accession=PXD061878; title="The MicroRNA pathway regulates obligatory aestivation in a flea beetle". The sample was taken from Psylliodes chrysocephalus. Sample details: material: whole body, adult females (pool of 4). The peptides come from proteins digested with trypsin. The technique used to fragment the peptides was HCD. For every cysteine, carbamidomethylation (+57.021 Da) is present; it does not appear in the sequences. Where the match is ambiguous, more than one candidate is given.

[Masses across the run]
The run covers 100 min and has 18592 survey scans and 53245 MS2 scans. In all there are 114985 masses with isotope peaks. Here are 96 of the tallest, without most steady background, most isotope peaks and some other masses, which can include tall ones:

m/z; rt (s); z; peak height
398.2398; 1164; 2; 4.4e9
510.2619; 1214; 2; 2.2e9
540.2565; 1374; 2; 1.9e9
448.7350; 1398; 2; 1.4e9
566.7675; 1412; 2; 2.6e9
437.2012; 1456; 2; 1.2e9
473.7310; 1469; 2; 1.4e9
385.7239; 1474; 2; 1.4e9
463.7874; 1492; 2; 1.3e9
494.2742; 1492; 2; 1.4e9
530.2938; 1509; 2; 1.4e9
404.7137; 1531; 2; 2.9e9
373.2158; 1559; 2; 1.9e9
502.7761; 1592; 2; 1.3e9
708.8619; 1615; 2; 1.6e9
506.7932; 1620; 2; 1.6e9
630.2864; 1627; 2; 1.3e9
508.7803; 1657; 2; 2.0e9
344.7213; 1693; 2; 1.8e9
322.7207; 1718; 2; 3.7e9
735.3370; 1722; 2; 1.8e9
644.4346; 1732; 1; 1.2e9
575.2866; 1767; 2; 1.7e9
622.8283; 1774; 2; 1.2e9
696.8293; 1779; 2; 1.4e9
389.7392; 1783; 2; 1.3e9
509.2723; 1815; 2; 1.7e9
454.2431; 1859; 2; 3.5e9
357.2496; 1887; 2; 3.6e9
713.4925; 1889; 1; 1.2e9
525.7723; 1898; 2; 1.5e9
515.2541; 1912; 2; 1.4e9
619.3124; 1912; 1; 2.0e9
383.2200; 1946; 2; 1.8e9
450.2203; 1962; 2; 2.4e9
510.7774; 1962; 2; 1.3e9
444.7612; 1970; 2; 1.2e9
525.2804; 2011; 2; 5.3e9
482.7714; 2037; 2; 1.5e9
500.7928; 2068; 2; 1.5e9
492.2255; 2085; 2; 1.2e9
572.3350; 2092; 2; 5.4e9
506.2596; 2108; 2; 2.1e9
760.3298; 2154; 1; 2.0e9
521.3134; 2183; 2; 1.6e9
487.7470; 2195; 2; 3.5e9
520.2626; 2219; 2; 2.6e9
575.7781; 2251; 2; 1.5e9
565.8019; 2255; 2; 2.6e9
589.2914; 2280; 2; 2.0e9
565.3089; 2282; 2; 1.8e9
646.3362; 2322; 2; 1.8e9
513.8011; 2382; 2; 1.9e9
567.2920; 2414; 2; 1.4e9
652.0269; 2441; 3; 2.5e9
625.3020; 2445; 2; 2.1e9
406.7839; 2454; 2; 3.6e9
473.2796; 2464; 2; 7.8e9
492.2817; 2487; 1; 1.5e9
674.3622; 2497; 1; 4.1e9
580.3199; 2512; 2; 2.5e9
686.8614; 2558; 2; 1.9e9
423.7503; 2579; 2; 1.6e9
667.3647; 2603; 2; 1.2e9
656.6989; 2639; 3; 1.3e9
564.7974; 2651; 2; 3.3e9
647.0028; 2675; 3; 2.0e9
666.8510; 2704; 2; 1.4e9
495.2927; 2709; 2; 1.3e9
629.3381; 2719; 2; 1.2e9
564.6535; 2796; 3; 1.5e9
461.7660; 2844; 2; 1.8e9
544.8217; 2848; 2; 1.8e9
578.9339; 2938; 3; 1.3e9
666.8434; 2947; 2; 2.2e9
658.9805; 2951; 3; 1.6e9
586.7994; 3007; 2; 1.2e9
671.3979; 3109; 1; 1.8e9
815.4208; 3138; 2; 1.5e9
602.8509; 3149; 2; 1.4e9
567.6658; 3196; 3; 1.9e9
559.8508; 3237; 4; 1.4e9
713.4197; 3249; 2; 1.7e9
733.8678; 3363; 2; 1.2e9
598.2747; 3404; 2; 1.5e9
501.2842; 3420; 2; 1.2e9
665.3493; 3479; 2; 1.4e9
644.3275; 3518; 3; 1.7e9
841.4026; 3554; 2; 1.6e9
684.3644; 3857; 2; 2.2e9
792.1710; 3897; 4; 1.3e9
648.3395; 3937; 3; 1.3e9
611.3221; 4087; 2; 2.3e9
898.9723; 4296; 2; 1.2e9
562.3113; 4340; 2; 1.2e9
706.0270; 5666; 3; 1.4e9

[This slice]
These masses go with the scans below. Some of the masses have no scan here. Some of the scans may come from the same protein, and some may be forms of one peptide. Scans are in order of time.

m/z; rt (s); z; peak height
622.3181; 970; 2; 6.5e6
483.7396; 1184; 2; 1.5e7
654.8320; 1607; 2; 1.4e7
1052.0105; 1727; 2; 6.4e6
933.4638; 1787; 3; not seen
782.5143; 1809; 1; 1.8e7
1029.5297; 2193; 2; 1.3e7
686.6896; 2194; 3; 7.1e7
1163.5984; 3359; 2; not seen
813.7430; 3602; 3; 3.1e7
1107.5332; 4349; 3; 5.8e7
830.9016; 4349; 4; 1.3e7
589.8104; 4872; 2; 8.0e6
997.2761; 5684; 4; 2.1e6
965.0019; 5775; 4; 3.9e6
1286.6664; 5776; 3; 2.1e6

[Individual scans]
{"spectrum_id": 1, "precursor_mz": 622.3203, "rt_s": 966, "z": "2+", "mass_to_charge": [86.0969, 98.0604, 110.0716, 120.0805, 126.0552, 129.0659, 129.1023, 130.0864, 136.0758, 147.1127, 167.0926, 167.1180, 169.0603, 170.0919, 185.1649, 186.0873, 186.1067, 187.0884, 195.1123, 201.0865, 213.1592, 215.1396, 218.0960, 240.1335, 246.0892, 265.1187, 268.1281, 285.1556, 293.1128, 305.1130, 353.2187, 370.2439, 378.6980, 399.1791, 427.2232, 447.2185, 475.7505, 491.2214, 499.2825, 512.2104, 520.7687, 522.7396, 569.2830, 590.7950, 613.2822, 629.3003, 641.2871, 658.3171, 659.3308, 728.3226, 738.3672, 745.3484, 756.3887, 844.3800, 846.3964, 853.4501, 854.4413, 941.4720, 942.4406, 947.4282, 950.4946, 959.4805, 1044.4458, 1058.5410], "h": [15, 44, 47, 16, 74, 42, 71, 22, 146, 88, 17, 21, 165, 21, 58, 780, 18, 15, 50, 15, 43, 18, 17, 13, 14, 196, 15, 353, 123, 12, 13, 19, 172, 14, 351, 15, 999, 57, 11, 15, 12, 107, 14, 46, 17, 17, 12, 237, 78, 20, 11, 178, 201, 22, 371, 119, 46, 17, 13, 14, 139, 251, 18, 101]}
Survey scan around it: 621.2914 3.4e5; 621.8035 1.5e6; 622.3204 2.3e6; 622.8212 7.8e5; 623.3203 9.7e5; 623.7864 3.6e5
Leading candidate: GQVLTSPNGQDK [99%]
From: Succinate dehydrogenase [ubiquinone] flavoprotein subunit, mitochondrial (PSYICH_LOCUS6849, A0A9P0CTY8)
Interpreted peaks:
147.1127 → y1 +K
447.2185 → y4 +GQD
658.3171 → y6 +PN
745.3484 → y7 +S
846.3964 → y8 +T
959.4805 → y9 +L
1058.5410 → y10 +V
186.0873 → b2 +GQ
285.1556 → b3 +V
499.2825 → b5 +LT
854.4413 → b9
129.1023 → y1-H2O
130.0864 → y1-NH3
641.2871 → y6-NH3
728.3226 → y7-NH3
941.4720 → y9-H2O
520.7687 → y10-H2O++
169.0603 → b2-NH3
268.1281 → b3-NH3
185.1649 → internal VL-CO
213.1592 → internal VL
215.1396 → internal LT
512.2104 → internal PNGQD
86.0969 → imm. L/I
187.0884 → b2 iso1

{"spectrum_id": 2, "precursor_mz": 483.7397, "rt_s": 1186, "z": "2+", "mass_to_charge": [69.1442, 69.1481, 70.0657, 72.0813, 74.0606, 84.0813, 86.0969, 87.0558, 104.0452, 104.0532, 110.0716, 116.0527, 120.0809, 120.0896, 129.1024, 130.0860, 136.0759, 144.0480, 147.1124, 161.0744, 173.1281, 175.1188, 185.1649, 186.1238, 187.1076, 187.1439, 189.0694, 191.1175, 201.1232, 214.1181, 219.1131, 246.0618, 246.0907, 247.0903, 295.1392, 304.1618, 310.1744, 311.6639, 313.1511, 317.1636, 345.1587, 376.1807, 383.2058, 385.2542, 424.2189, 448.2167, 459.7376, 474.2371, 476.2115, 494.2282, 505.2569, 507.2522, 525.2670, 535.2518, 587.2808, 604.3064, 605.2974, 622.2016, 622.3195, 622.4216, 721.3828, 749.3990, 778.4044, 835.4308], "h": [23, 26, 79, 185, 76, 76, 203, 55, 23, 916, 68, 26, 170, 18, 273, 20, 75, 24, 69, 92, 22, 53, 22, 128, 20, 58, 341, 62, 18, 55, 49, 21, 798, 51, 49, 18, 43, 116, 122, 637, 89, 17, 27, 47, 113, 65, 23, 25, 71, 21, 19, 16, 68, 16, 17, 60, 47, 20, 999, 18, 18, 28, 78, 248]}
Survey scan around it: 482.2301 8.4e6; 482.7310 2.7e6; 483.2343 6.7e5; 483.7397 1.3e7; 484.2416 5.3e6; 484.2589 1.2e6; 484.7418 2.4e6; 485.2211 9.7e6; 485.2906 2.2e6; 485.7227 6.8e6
Leading candidate: MGGVPTNYK [99%]
From: Succinate dehydrogenase [ubiquinone] flavoprotein subunit, mitochondrial (PSYICH_LOCUS6849, A0A9P0CTY8)
Interpreted peaks:
147.1124 → y1 +K
310.1744 → y2 +Y
424.2189 → y3 +N
525.2670 → y4 +T
622.3195 → y5 +P
311.6639 → y5++
721.3828 → y6 +V
778.4044 → y7 +G
835.4308 → y8 +G
189.0694 → b2 +MG
246.0907 → b3 +G
345.1587 → b4 +V
129.1024 → y1-H2O
130.0860 → y1-NH3
507.2522 → y4-H2O
604.3064 → y5-H2O
605.2974 → y5-NH3
161.0744 → a2
317.1636 → a4
214.1181 → internal GGV
295.1392 → internal PTN-H2O
313.1511 → internal PTN
476.2115 → internal PTNY
70.0657 → imm. P
72.0813 → imm. V
74.0606 → imm. T
84.0813 → imm. K-NH3
87.0558 → imm. N
104.0532 → imm. M
136.0759 → imm. Y

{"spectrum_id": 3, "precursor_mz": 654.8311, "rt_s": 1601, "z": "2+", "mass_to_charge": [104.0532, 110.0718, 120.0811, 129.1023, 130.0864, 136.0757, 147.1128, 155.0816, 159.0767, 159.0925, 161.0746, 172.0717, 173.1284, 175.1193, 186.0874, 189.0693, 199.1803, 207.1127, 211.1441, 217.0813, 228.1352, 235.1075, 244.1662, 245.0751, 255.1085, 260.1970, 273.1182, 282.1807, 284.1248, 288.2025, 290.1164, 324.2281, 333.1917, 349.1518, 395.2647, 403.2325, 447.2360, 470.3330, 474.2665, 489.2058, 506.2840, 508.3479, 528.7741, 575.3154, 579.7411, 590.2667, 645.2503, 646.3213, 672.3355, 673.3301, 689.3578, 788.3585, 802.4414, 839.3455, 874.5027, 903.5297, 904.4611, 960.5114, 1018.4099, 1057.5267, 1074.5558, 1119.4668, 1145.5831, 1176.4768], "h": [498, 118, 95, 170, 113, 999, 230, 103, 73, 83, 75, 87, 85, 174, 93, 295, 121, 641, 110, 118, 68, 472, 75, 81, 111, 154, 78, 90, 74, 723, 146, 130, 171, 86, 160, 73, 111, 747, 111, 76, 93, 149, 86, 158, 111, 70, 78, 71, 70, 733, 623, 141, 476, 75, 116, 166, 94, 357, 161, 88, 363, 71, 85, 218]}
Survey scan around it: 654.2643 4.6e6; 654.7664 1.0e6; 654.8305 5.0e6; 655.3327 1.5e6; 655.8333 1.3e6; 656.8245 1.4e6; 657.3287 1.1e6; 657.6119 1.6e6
Leading candidate: YANGTINTADLR [99%]
From: Succinate dehydrogenase [ubiquinone] flavoprotein subunit, mitochondrial (PSYICH_LOCUS6849, A0A9P0CTY8)
Interpreted peaks:
175.1193 → y1 +R
288.2025 → y2 +L
403.2325 → y3 +D
474.2665 → y4 +A
575.3154 → y5 +T
689.3578 → y6 +N
802.4414 → y7 +I
960.5114 → y9 +GT
1074.5558 → y10 +N
1145.5831 → y11 +A
235.1075 → b2 +YA
349.1518 → b3 +N
672.3355 → y6-NH3
1057.5267 → y10-NH3
528.7741 → y10-H2O++
489.2058 → b5-H2O
207.1127 → a2
646.3213 → precursor-NH3++
159.0767 → internal GT
172.0717 → internal NG
186.0874 → internal AN
228.1352 → internal IN
255.1085 → internal NGT-H2O
273.1182 → internal NGT
136.0757 → imm. Y

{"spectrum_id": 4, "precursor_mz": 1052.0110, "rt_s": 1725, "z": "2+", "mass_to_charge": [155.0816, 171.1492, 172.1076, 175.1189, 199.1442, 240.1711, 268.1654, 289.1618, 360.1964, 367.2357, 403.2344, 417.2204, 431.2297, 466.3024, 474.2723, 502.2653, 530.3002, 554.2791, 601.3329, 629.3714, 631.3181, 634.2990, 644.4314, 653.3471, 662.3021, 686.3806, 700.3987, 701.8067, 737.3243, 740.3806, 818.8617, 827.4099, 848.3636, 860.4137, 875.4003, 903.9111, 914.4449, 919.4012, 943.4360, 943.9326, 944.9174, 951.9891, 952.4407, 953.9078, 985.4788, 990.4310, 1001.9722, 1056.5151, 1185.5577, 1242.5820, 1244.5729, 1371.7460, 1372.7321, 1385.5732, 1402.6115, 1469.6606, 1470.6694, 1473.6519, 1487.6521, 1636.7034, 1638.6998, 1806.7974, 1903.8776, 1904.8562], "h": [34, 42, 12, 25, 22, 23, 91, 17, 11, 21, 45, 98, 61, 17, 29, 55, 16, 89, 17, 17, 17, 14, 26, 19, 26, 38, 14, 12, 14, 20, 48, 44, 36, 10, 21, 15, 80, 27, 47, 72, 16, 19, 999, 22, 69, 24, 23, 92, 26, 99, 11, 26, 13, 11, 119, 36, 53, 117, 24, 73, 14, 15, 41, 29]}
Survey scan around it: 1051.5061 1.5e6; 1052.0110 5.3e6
Leading candidate: VVPGLYACGEAASSSVHGANR selected as M+1 [99%]
From: Succinate dehydrogenase [ubiquinone] flavoprotein subunit, mitochondrial (PSYICH_LOCUS6849, A0A9P0CTY8)
Interpreted peaks:
175.1189 → y1 +R
289.1618 → y2 +N
360.1964 → y3 +A
417.2204 → y4 +G
554.2791 → y5 +H
653.3471 → y6 +V
740.3806 → y7 +S
827.4099 → y8 +S
914.4449 → y9 +S
985.4788 → y10 +A
1056.5151 → y11 +A
1185.5577 → y12 +E
1242.5820 → y13 +G
1402.6115 → y14 +C
701.8067 → y14++
1473.6519 → y15 +A
737.3243 → y15++
1636.7034 → y16 +Y
818.8617 → y16++
875.4003 → y17++ +L
903.9111 → y18++ +G
1903.8776 → y19 +P
952.4407 → y19++
1001.9722 → y20++ +V
199.1442 → b2 +VV
466.3024 → b5 +PGL
629.3714 → b6 +Y
700.3987 → b7 +A
1385.5732 → y14-NH3
943.4360 → y19-H2O++
943.9326 → y19-NH3++
171.1492 → a2
155.0816 → internal PG
268.1654 → internal PGL
367.2357 → internal VPGL
431.2297 → internal PGLY
502.2653 → internal PGLYA

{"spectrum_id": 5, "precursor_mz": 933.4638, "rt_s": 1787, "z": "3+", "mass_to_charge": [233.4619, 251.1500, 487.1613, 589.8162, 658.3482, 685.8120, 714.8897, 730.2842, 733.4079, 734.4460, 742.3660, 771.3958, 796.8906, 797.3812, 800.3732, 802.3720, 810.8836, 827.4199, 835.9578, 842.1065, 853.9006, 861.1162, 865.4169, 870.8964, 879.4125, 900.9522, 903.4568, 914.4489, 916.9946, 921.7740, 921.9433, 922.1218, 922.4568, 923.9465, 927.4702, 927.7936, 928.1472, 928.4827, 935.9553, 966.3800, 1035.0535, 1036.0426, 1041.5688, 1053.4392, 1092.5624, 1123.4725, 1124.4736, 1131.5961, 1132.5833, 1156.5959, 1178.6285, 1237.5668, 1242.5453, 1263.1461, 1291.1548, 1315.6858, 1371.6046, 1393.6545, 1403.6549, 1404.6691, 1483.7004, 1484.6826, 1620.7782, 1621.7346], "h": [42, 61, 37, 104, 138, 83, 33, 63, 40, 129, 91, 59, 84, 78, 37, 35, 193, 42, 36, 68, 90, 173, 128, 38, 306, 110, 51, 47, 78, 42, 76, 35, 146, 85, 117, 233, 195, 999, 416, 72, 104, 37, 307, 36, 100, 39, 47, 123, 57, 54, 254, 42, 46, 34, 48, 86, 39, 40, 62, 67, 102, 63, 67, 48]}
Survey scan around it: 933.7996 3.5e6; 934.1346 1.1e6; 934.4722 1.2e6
Leading candidate: GCGPDKDHVYLQLHHLPSEQLAQR [90%]
From: Succinate dehydrogenase [ubiquinone] flavoprotein subunit, mitochondrial (PSYICH_LOCUS6849, A0A9P0CTY8)
Interpreted peaks:
928.4827 → y8
1041.5688 → y9 +L
1178.6285 → y10 +H
589.8162 → y10++
1315.6858 → y11 +H
658.3482 → y11++
714.8897 → y12++ +L
916.9946 → y15++ +YLQ
1035.0535 → y17++ +HV
1092.5624 → y18++ +D
842.1065 → y21+++ +PDK
1291.1548 → y22++ +G
861.1162 → y22+++
487.1613 → b5
730.2842 → b7 +KD
1242.5453 → b11
685.8120 → b12++ +Q
1483.7004 → b13 +L
810.8836 → b14++ +H
879.4125 → b15++ +H
935.9553 → b16++ +L
802.3720 → b14-NH3++
870.8964 → b15-NH3++
927.4702 → precursor-H2O+++
927.7936 → precursor-NH3+++
251.1500 → internal LH

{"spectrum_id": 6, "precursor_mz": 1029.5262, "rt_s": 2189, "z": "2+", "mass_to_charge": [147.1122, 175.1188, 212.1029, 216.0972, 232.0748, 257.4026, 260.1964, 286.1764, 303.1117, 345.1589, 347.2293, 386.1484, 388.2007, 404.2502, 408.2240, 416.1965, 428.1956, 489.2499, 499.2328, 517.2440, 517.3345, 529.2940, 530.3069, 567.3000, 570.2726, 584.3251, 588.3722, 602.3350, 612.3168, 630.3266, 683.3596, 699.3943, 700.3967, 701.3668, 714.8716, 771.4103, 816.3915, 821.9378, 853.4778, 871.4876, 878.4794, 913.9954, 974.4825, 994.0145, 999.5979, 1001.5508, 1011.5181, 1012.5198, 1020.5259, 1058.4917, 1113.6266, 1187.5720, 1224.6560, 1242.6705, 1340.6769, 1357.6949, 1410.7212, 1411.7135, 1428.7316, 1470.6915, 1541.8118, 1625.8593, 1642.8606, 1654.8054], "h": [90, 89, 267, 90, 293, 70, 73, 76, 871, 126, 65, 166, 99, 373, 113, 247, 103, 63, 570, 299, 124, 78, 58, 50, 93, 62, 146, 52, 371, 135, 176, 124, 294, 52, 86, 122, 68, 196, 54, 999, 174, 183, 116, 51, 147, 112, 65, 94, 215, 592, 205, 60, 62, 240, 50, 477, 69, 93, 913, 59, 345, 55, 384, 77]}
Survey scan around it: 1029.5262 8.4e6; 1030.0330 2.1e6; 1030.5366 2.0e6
Leading candidate: ACALTIADENKPGEAIGSIK [99%]
From: Succinate dehydrogenase [ubiquinone] flavoprotein subunit, mitochondrial (PSYICH_LOCUS6849, A0A9P0CTY8)
Interpreted peaks:
147.1122 → y1 +K
260.1964 → y2 +I
347.2293 → y3 +S
404.2502 → y4 +G
517.3345 → y5 +I
588.3722 → y6 +A
871.4876 → y9 +PGE
1113.6266 → y11 +NK
1242.6705 → y12 +E
1357.6949 → y13 +D
1428.7316 → y14 +A
714.8716 → y14++
1541.8118 → y15 +I
771.4103 → y15++
1642.8606 → y16 +T
821.9378 → y16++
878.4794 → y17++ +L
913.9954 → y18++ +A
994.0145 → y19++ +C
232.0748 → b2 +AC
303.1117 → b3 +A
416.1965 → b4 +L
517.2440 → b5 +T
630.3266 → b6 +I
701.3668 → b7 +A
816.3915 → b8 +D
1187.5720 → b11 +ENK
1470.6915 → b14 +PGE
1654.8054 → b16 +AI
853.4778 → y9-H2O
1224.6560 → y12-H2O
1340.6769 → y13-NH3
1410.7212 → y14-H2O
1411.7135 → y14-NH3
499.2328 → b5-H2O
612.3168 → b6-H2O
683.3596 → b7-H2O
388.2007 → a4
489.2499 → a5
602.3350 → a6
1020.5259 → precursor-H2O++
286.1764 → internal ALT
345.1589 → internal CAL

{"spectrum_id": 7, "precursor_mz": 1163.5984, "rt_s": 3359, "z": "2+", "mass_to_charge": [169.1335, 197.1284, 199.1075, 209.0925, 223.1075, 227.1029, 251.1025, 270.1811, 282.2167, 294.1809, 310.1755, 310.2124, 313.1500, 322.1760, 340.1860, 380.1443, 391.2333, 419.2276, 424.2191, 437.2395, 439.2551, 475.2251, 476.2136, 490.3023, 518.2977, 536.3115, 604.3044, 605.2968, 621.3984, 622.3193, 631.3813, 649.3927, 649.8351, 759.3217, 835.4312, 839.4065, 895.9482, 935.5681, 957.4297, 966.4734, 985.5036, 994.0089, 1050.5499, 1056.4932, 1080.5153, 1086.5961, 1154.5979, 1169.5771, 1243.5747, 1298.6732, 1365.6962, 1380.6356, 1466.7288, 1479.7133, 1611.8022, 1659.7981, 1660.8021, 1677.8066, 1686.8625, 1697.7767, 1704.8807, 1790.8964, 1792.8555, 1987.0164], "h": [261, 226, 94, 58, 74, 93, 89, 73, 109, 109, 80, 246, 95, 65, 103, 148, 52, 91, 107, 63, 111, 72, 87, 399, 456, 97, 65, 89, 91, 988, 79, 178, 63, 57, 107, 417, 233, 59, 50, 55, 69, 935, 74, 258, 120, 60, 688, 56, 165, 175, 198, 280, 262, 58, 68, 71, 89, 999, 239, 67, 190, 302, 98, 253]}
Against scan 2, this peptide measures about 1359.72 Da heavier. The peaks in common include scan 2's y2, y3, y5 and y8. Shifted by that mass: that scan's b4 to 1704.8807 (b16 here).
Leading candidate: EPIPVLPTVHYNMGGVPTNYK [99%]
From: Succinate dehydrogenase [ubiquinone] flavoprotein subunit, mitochondrial (PSYICH_LOCUS6849, A0A9P0CTY8)
Interpreted peaks:
310.1755 → y2 +YK
424.2191 → y3 +N
622.3193 → y5 +PT
835.4312 → y8 +GGV
966.4734 → y9 +M
1080.5153 → y10 +N
1243.5747 → y11 +Y
1380.6356 → y12 +H
1479.7133 → y13 +V
1677.8066 → y15 +PT
839.4065 → y15++
1790.8964 → y16 +L
895.9482 → y16++
1987.0164 → y18 +PV
994.0089 → y18++
1050.5499 → y19++ +I
227.1029 → b2 +EP
340.1860 → b3 +I
437.2395 → b4 +P
536.3115 → b5 +V
649.3927 → b6 +L
1704.8807 → b16
604.3044 → y5-H2O
605.2968 → y5-NH3
1659.7981 → y15-H2O
985.5036 → y18-NH3++
209.0925 → b2-H2O
322.1760 → b3-H2O
419.2276 → b4-H2O
518.2977 → b5-H2O
631.3813 → b6-H2O
1686.8625 → b16-H2O
199.1075 → a2
621.3984 → a6
1154.5979 → precursor-H2O++
169.1335 → internal PV-CO
197.1284 → internal PV
310.2124 → internal IPV
313.1500 → internal PTN
476.2136 → internal PTNY
1660.8021 → y15-H2O iso1

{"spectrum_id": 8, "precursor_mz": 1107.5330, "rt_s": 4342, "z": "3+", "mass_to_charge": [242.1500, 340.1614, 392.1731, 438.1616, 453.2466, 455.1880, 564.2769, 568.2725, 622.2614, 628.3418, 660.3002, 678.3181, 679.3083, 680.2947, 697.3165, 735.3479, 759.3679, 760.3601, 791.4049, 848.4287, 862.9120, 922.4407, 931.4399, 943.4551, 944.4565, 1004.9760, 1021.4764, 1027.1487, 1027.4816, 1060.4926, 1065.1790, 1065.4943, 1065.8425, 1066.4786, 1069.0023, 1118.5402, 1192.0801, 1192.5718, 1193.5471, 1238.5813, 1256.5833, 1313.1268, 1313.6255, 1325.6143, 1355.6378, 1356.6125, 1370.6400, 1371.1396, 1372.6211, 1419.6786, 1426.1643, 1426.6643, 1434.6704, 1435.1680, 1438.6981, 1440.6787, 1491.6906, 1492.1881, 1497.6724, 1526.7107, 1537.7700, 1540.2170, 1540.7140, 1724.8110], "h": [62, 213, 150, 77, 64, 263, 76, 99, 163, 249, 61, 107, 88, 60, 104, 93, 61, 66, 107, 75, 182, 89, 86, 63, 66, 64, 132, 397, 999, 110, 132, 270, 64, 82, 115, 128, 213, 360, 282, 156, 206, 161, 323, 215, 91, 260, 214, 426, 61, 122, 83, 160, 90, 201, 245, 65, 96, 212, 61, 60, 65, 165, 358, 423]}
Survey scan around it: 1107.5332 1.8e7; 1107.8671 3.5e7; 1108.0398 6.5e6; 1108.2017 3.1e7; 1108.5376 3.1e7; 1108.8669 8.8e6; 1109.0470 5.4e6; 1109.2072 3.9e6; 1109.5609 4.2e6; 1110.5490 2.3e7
Leading candidate: AGLPNQDLEFVQFHPTGIYGAGCLITEGCR [99%]
From: Succinate dehydrogenase [ubiquinone] flavoprotein subunit, mitochondrial (PSYICH_LOCUS6849, A0A9P0CTY8)
Interpreted peaks:
392.1731 → y3 +GCR
622.2614 → y5 +TE
735.3479 → y6 +I
848.4287 → y7 +L
1065.4943 → y9 +GC
1193.5471 → y11 +GA
1356.6125 → y12 +Y
1526.7107 → y14 +GI
1724.8110 → y16 +PT
862.9120 → y16++
931.4399 → y17++ +H
1004.9760 → y18++ +F
1069.0023 → y19++ +Q
1118.5402 → y20++ +V
1192.0801 → y21++ +F
1256.5833 → y22++ +E
1313.1268 → y23++ +L
1370.6400 → y24++ +D
1434.6704 → y25++ +Q
1491.6906 → y26++ +N
1540.2170 → y27++ +P
1027.1487 → y27+++
242.1500 → b3 +AGL
453.2466 → b5 +PN
922.4407 → y17-H2O++
1060.4926 → y19-NH3++
1426.1643 → y25-NH3++
564.2769 → b6-NH3
678.3181 → b7-H2O
679.3083 → b7-NH3
791.4049 → b8-H2O
340.1614 → internal PNQ
455.1880 → internal PNQD
568.2725 → internal PNQDL
697.3165 → internal PNQDLE
1027.4816 → y27+++ iso1
1192.5718 → y21++ iso1
1313.6255 → y23++ iso1
1371.1396 → y24++ iso1
1426.6643 → y25-NH3++ iso1
1435.1680 → y25++ iso1
1492.1881 → y26++ iso1
1540.7140 → y27++ iso1
Likely also present: DLYANTVLSGGTTMYPGIADR [z=2] - y6 628.3418, y12 1238.5813, y13 1325.6143, y14 1438.6981, y15 1537.7700

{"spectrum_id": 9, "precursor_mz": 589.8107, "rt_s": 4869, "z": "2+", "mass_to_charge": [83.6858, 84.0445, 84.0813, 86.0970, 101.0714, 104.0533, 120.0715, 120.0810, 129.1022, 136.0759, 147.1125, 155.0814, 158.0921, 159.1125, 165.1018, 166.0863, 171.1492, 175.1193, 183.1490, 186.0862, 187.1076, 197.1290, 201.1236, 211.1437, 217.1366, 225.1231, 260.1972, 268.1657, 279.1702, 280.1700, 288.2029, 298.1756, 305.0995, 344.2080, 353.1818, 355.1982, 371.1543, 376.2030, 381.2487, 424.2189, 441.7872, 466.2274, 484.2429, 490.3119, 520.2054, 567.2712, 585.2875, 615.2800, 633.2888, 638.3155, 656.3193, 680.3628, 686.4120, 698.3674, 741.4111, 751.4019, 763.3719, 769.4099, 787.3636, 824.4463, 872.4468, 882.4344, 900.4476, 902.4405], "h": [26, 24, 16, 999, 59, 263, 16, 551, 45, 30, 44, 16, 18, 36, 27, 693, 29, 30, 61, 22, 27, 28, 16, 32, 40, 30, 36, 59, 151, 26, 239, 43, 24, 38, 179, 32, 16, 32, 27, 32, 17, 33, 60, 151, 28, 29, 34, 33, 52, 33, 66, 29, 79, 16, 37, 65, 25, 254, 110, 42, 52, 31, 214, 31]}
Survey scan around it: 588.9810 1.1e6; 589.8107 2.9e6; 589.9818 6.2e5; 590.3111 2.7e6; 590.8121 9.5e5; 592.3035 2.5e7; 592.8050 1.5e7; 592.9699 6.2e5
Leading candidate: LPGISETAMIF [99%]
From: Succinate dehydrogenase [ubiquinone] flavoprotein subunit, mitochondrial (PSYICH_LOCUS6849, A0A9P0CTY8)
Interpreted peaks:
166.0863 → y1 +F
279.1702 → y2 +I
211.1437 → b2 +LP
268.1657 → b3 +G
381.2487 → b4 +I
698.3674 → b7 +SET
769.4099 → b8 +A
900.4476 → b9 +M
680.3628 → b7-H2O
751.4019 → b8-H2O
882.4344 → b9-H2O
183.1490 → a2
741.4111 → a8
155.0814 → internal PG
201.1236 → internal IS
355.1982 → internal PGIS
484.2429 → internal PGISE
585.2875 → internal PGISET
84.0445 → imm. E-H2O
86.0970 → imm. L/I
104.0533 → imm. M
120.0810 → imm. F

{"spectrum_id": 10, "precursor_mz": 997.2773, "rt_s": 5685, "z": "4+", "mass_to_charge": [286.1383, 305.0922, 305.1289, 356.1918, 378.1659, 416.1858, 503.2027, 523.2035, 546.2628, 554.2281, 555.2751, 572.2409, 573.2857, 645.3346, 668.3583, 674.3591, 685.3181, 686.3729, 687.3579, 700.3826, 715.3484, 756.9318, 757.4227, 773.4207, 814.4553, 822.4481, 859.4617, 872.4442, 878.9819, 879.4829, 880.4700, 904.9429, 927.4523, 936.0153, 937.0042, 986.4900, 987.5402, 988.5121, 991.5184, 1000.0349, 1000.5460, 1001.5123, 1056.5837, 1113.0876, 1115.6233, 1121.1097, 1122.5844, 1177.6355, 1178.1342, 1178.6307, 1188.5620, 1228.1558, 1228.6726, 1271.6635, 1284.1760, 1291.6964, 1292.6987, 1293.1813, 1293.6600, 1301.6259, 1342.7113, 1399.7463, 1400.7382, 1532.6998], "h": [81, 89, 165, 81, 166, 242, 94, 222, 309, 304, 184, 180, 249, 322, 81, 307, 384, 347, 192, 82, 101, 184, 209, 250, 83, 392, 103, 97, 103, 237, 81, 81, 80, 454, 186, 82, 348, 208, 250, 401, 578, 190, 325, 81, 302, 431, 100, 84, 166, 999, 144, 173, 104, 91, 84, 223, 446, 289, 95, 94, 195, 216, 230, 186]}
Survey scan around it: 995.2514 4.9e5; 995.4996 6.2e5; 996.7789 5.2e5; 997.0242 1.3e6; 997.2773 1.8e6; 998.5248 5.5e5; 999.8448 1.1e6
Leading candidate: VADSSLIWNSDLVETLELQNLMINAVQTIVGAENRK selected as M+2 [99%]
From: Succinate dehydrogenase [ubiquinone] flavoprotein subunit, mitochondrial (PSYICH_LOCUS6849, A0A9P0CTY8)
Interpreted peaks:
674.3591 → y6
773.4207 → y7 +V
987.5402 → y9 +TI
1115.6233 → y10 +Q
1399.7463 → y13 +NAV
700.3826 → y13++
756.9318 → y14++ +I
822.4481 → y15++ +M
878.9819 → y16++ +L
936.0153 → y17++ +N
1000.0349 → y18++ +Q
1056.5837 → y19++ +L
1121.1097 → y20++ +E
1177.6355 → y21++ +L
1228.1558 → y22++ +T
1292.6987 → y23++ +E
286.1383 → b3 +VAD
573.2857 → b6 +SSL
686.3729 → b7 +I
872.4442 → b8 +W
986.4900 → b9 +N
1188.5620 → b11 +SD
1301.6259 → b12 +L
991.5184 → y18-NH3++
1284.1760 → y23-NH3++
555.2751 → b6-H2O
668.3583 → b7-H2O
356.1918 → internal LQN
879.4829 → y16++ iso1
1178.1342 → y21++ iso1
1178.6307 → y21++ iso2
1400.7382 → y13 iso1

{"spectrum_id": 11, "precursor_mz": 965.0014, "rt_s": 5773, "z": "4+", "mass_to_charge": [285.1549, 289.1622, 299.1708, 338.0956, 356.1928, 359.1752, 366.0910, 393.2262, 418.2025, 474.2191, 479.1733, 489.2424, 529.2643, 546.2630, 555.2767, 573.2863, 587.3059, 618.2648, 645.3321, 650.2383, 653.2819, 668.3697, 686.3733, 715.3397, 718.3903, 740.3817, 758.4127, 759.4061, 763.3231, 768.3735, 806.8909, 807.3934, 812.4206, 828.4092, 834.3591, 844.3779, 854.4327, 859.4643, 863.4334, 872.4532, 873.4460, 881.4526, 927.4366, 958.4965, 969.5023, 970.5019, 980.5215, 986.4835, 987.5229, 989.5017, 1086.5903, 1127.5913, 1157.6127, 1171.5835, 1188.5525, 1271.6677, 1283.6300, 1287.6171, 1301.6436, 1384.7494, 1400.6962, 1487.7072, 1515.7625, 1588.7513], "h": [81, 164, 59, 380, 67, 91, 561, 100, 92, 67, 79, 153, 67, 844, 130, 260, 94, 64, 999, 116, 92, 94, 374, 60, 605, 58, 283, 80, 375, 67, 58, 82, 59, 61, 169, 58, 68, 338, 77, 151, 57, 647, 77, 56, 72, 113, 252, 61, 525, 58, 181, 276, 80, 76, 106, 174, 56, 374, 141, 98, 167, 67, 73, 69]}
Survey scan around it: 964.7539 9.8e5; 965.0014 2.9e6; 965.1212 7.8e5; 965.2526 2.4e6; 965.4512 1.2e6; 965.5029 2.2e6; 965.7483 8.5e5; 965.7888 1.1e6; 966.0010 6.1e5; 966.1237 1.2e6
Leading candidate: VADSSLIWNSDLVETLELQNLMINAVQTIVGAENR selected as M+1 [95%]
From: Succinate dehydrogenase [ubiquinone] flavoprotein subunit, mitochondrial (PSYICH_LOCUS6849, A0A9P0CTY8)
Interpreted peaks:
289.1622 → y2 +NR
418.2025 → y3 +E
489.2424 → y4 +A
546.2630 → y5 +G
645.3321 → y6 +V
758.4127 → y7 +I
859.4643 → y8 +T
987.5229 → y9 +Q
1086.5903 → y10 +V
1157.6127 → y11 +A
1271.6677 → y12 +N
1384.7494 → y13 +I
573.2863 → b6
686.3733 → b7 +I
872.4532 → b8 +W
986.4835 → b9 +N
1188.5525 → b11 +SD
1301.6436 → b12 +L
1400.6962 → b13 +V
969.5023 → y9-H2O
970.5019 → y9-NH3
555.2767 → b6-H2O
668.3697 → b7-H2O
854.4327 → b8-H2O
1283.6300 → b12-H2O
958.4965 → a9
285.1549 → internal NAV
299.1708 → internal INA
356.1928 → internal LQN
359.1752 → internal NLM

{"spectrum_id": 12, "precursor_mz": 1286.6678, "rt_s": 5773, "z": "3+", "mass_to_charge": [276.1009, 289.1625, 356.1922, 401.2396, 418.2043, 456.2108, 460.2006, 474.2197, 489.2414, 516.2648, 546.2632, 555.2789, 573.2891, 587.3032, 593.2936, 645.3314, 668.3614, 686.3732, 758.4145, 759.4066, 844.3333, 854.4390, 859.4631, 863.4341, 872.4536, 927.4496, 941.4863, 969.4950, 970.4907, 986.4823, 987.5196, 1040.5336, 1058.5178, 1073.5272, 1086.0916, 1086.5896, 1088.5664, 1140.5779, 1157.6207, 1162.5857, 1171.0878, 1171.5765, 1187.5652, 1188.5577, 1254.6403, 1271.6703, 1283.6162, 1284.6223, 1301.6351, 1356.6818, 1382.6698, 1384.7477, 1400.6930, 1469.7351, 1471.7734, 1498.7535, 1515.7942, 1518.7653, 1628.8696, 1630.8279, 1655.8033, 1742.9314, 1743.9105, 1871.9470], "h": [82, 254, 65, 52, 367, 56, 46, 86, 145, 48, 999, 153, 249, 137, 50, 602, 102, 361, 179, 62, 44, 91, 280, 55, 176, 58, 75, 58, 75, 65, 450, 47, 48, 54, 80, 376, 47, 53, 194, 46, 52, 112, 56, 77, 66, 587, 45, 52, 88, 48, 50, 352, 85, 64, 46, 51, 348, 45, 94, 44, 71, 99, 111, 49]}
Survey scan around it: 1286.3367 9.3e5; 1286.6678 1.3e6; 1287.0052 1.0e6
Leading candidate: VADSSLIWNSDLVETLELQNLMINAVQTIVGAENR selected as M+2 [90%]; alternatively VADSSLIWNSDLVETLELQN[Deamidated]LMINAVQTIVGAENR selected as M+1 [10%]
The 1 Da shift has two readings: isotope or deamidation.
From: Succinate dehydrogenase [ubiquinone] flavoprotein subunit, mitochondrial (PSYICH_LOCUS6849, A0A9P0CTY8)
Interpreted peaks (best match):
289.1625 → y2 +NR
418.2043 → y3 +E
489.2414 → y4 +A
546.2632 → y5 +G
645.3314 → y6 +V
758.4145 → y7 +I
859.4631 → y8 +T
987.5196 → y9 +Q
1086.5896 → y10 +V
1157.6207 → y11 +A
1271.6703 → y12 +N
1384.7477 → y13 +I
1515.7942 → y14 +M
1628.8696 → y15 +L
1742.9314 → y16 +N
460.2006 → b5
573.2891 → b6 +L
686.3732 → b7 +I
872.4536 → b8 +W
986.4823 → b9 +N
1073.5272 → b10 +S
1188.5577 → b11 +D
1301.6351 → b12 +L
1400.6930 → b13 +V
970.4907 → y9-NH3
1254.6403 → y12-NH3
1498.7535 → y14-NH3
555.2789 → b6-H2O
668.3614 → b7-H2O
854.4390 → b8-H2O
1283.6162 → b12-H2O
1284.6223 → b12-NH3
356.1922 → internal LQN
401.2396 → internal SSLI

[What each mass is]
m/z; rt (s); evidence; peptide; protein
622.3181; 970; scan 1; GQVLTSPNGQDK; Succinate dehydrogenase [ubiquinone] flavoprotein subunit, mitochondrial (A0A9P0CTY8)
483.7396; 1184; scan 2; MGGVPTNYK; Succinate dehydrogenase [ubiquinone] flavoprotein subunit, mitochondrial (A0A9P0CTY8)
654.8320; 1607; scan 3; YANGTINTADLR; Succinate dehydrogenase [ubiquinone] flavoprotein subunit, mitochondrial (A0A9P0CTY8)
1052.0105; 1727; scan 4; VVPGLYACGEAASSSVHGANR selected as M+1; Succinate dehydrogenase [ubiquinone] flavoprotein subunit, mitochondrial (A0A9P0CTY8)
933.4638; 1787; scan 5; GCGPDKDHVYLQLHHLPSEQLAQR; Succinate dehydrogenase [ubiquinone] flavoprotein subunit, mitochondrial (A0A9P0CTY8)
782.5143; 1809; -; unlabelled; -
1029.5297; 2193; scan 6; ACALTIADENKPGEAIGSIK; Succinate dehydrogenase [ubiquinone] flavoprotein subunit, mitochondrial (A0A9P0CTY8)
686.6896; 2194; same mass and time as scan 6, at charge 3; ACALTIADENKPGEAIGSIK; Succinate dehydrogenase [ubiquinone] flavoprotein subunit, mitochondrial (A0A9P0CTY8)
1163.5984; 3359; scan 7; EPIPVLPTVHYNMGGVPTNYK; Succinate dehydrogenase [ubiquinone] flavoprotein subunit, mitochondrial (A0A9P0CTY8)
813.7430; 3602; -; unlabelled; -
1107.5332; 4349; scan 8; AGLPNQDLEFVQFHPTGIYGAGCLITEGCR; Succinate dehydrogenase [ubiquinone] flavoprotein subunit, mitochondrial (A0A9P0CTY8)
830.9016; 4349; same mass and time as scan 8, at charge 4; AGLPNQDLEFVQFHPTGIYGAGCLITEGCR; Succinate dehydrogenase [ubiquinone] flavoprotein subunit, mitochondrial (A0A9P0CTY8)
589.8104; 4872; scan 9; LPGISETAMIF; Succinate dehydrogenase [ubiquinone] flavoprotein subunit, mitochondrial (A0A9P0CTY8)
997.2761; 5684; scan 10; VADSSLIWNSDLVETLELQNLMINAVQTIVGAENRK selected as M+2; Succinate dehydrogenase [ubiquinone] flavoprotein subunit, mitochondrial (A0A9P0CTY8)
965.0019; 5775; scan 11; VADSSLIWNSDLVETLELQNLMINAVQTIVGAENR selected as M+1; Succinate dehydrogenase [ubiquinone] flavoprotein subunit, mitochondrial (A0A9P0CTY8)
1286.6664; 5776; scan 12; VADSSLIWNSDLVETLELQNLMINAVQTIVGAENR selected as M+2; Succinate dehydrogenase [ubiquinone] flavoprotein subunit, mitochondrial (A0A9P0CTY8)

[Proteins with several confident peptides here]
- Scans 1, 2, 3, 4, 5, 6, 7, 8, 9, 10, 11 and 12: 11 peptides of Succinate dehydrogenase [ubiquinone] flavoprotein subunit, mitochondrial (PSYICH_LOCUS6849, A0A9P0CTY8). These scans cover residues 281-310, 354-388, 396-449, 464-483, 499-510 and 549-584 of its 662 residues.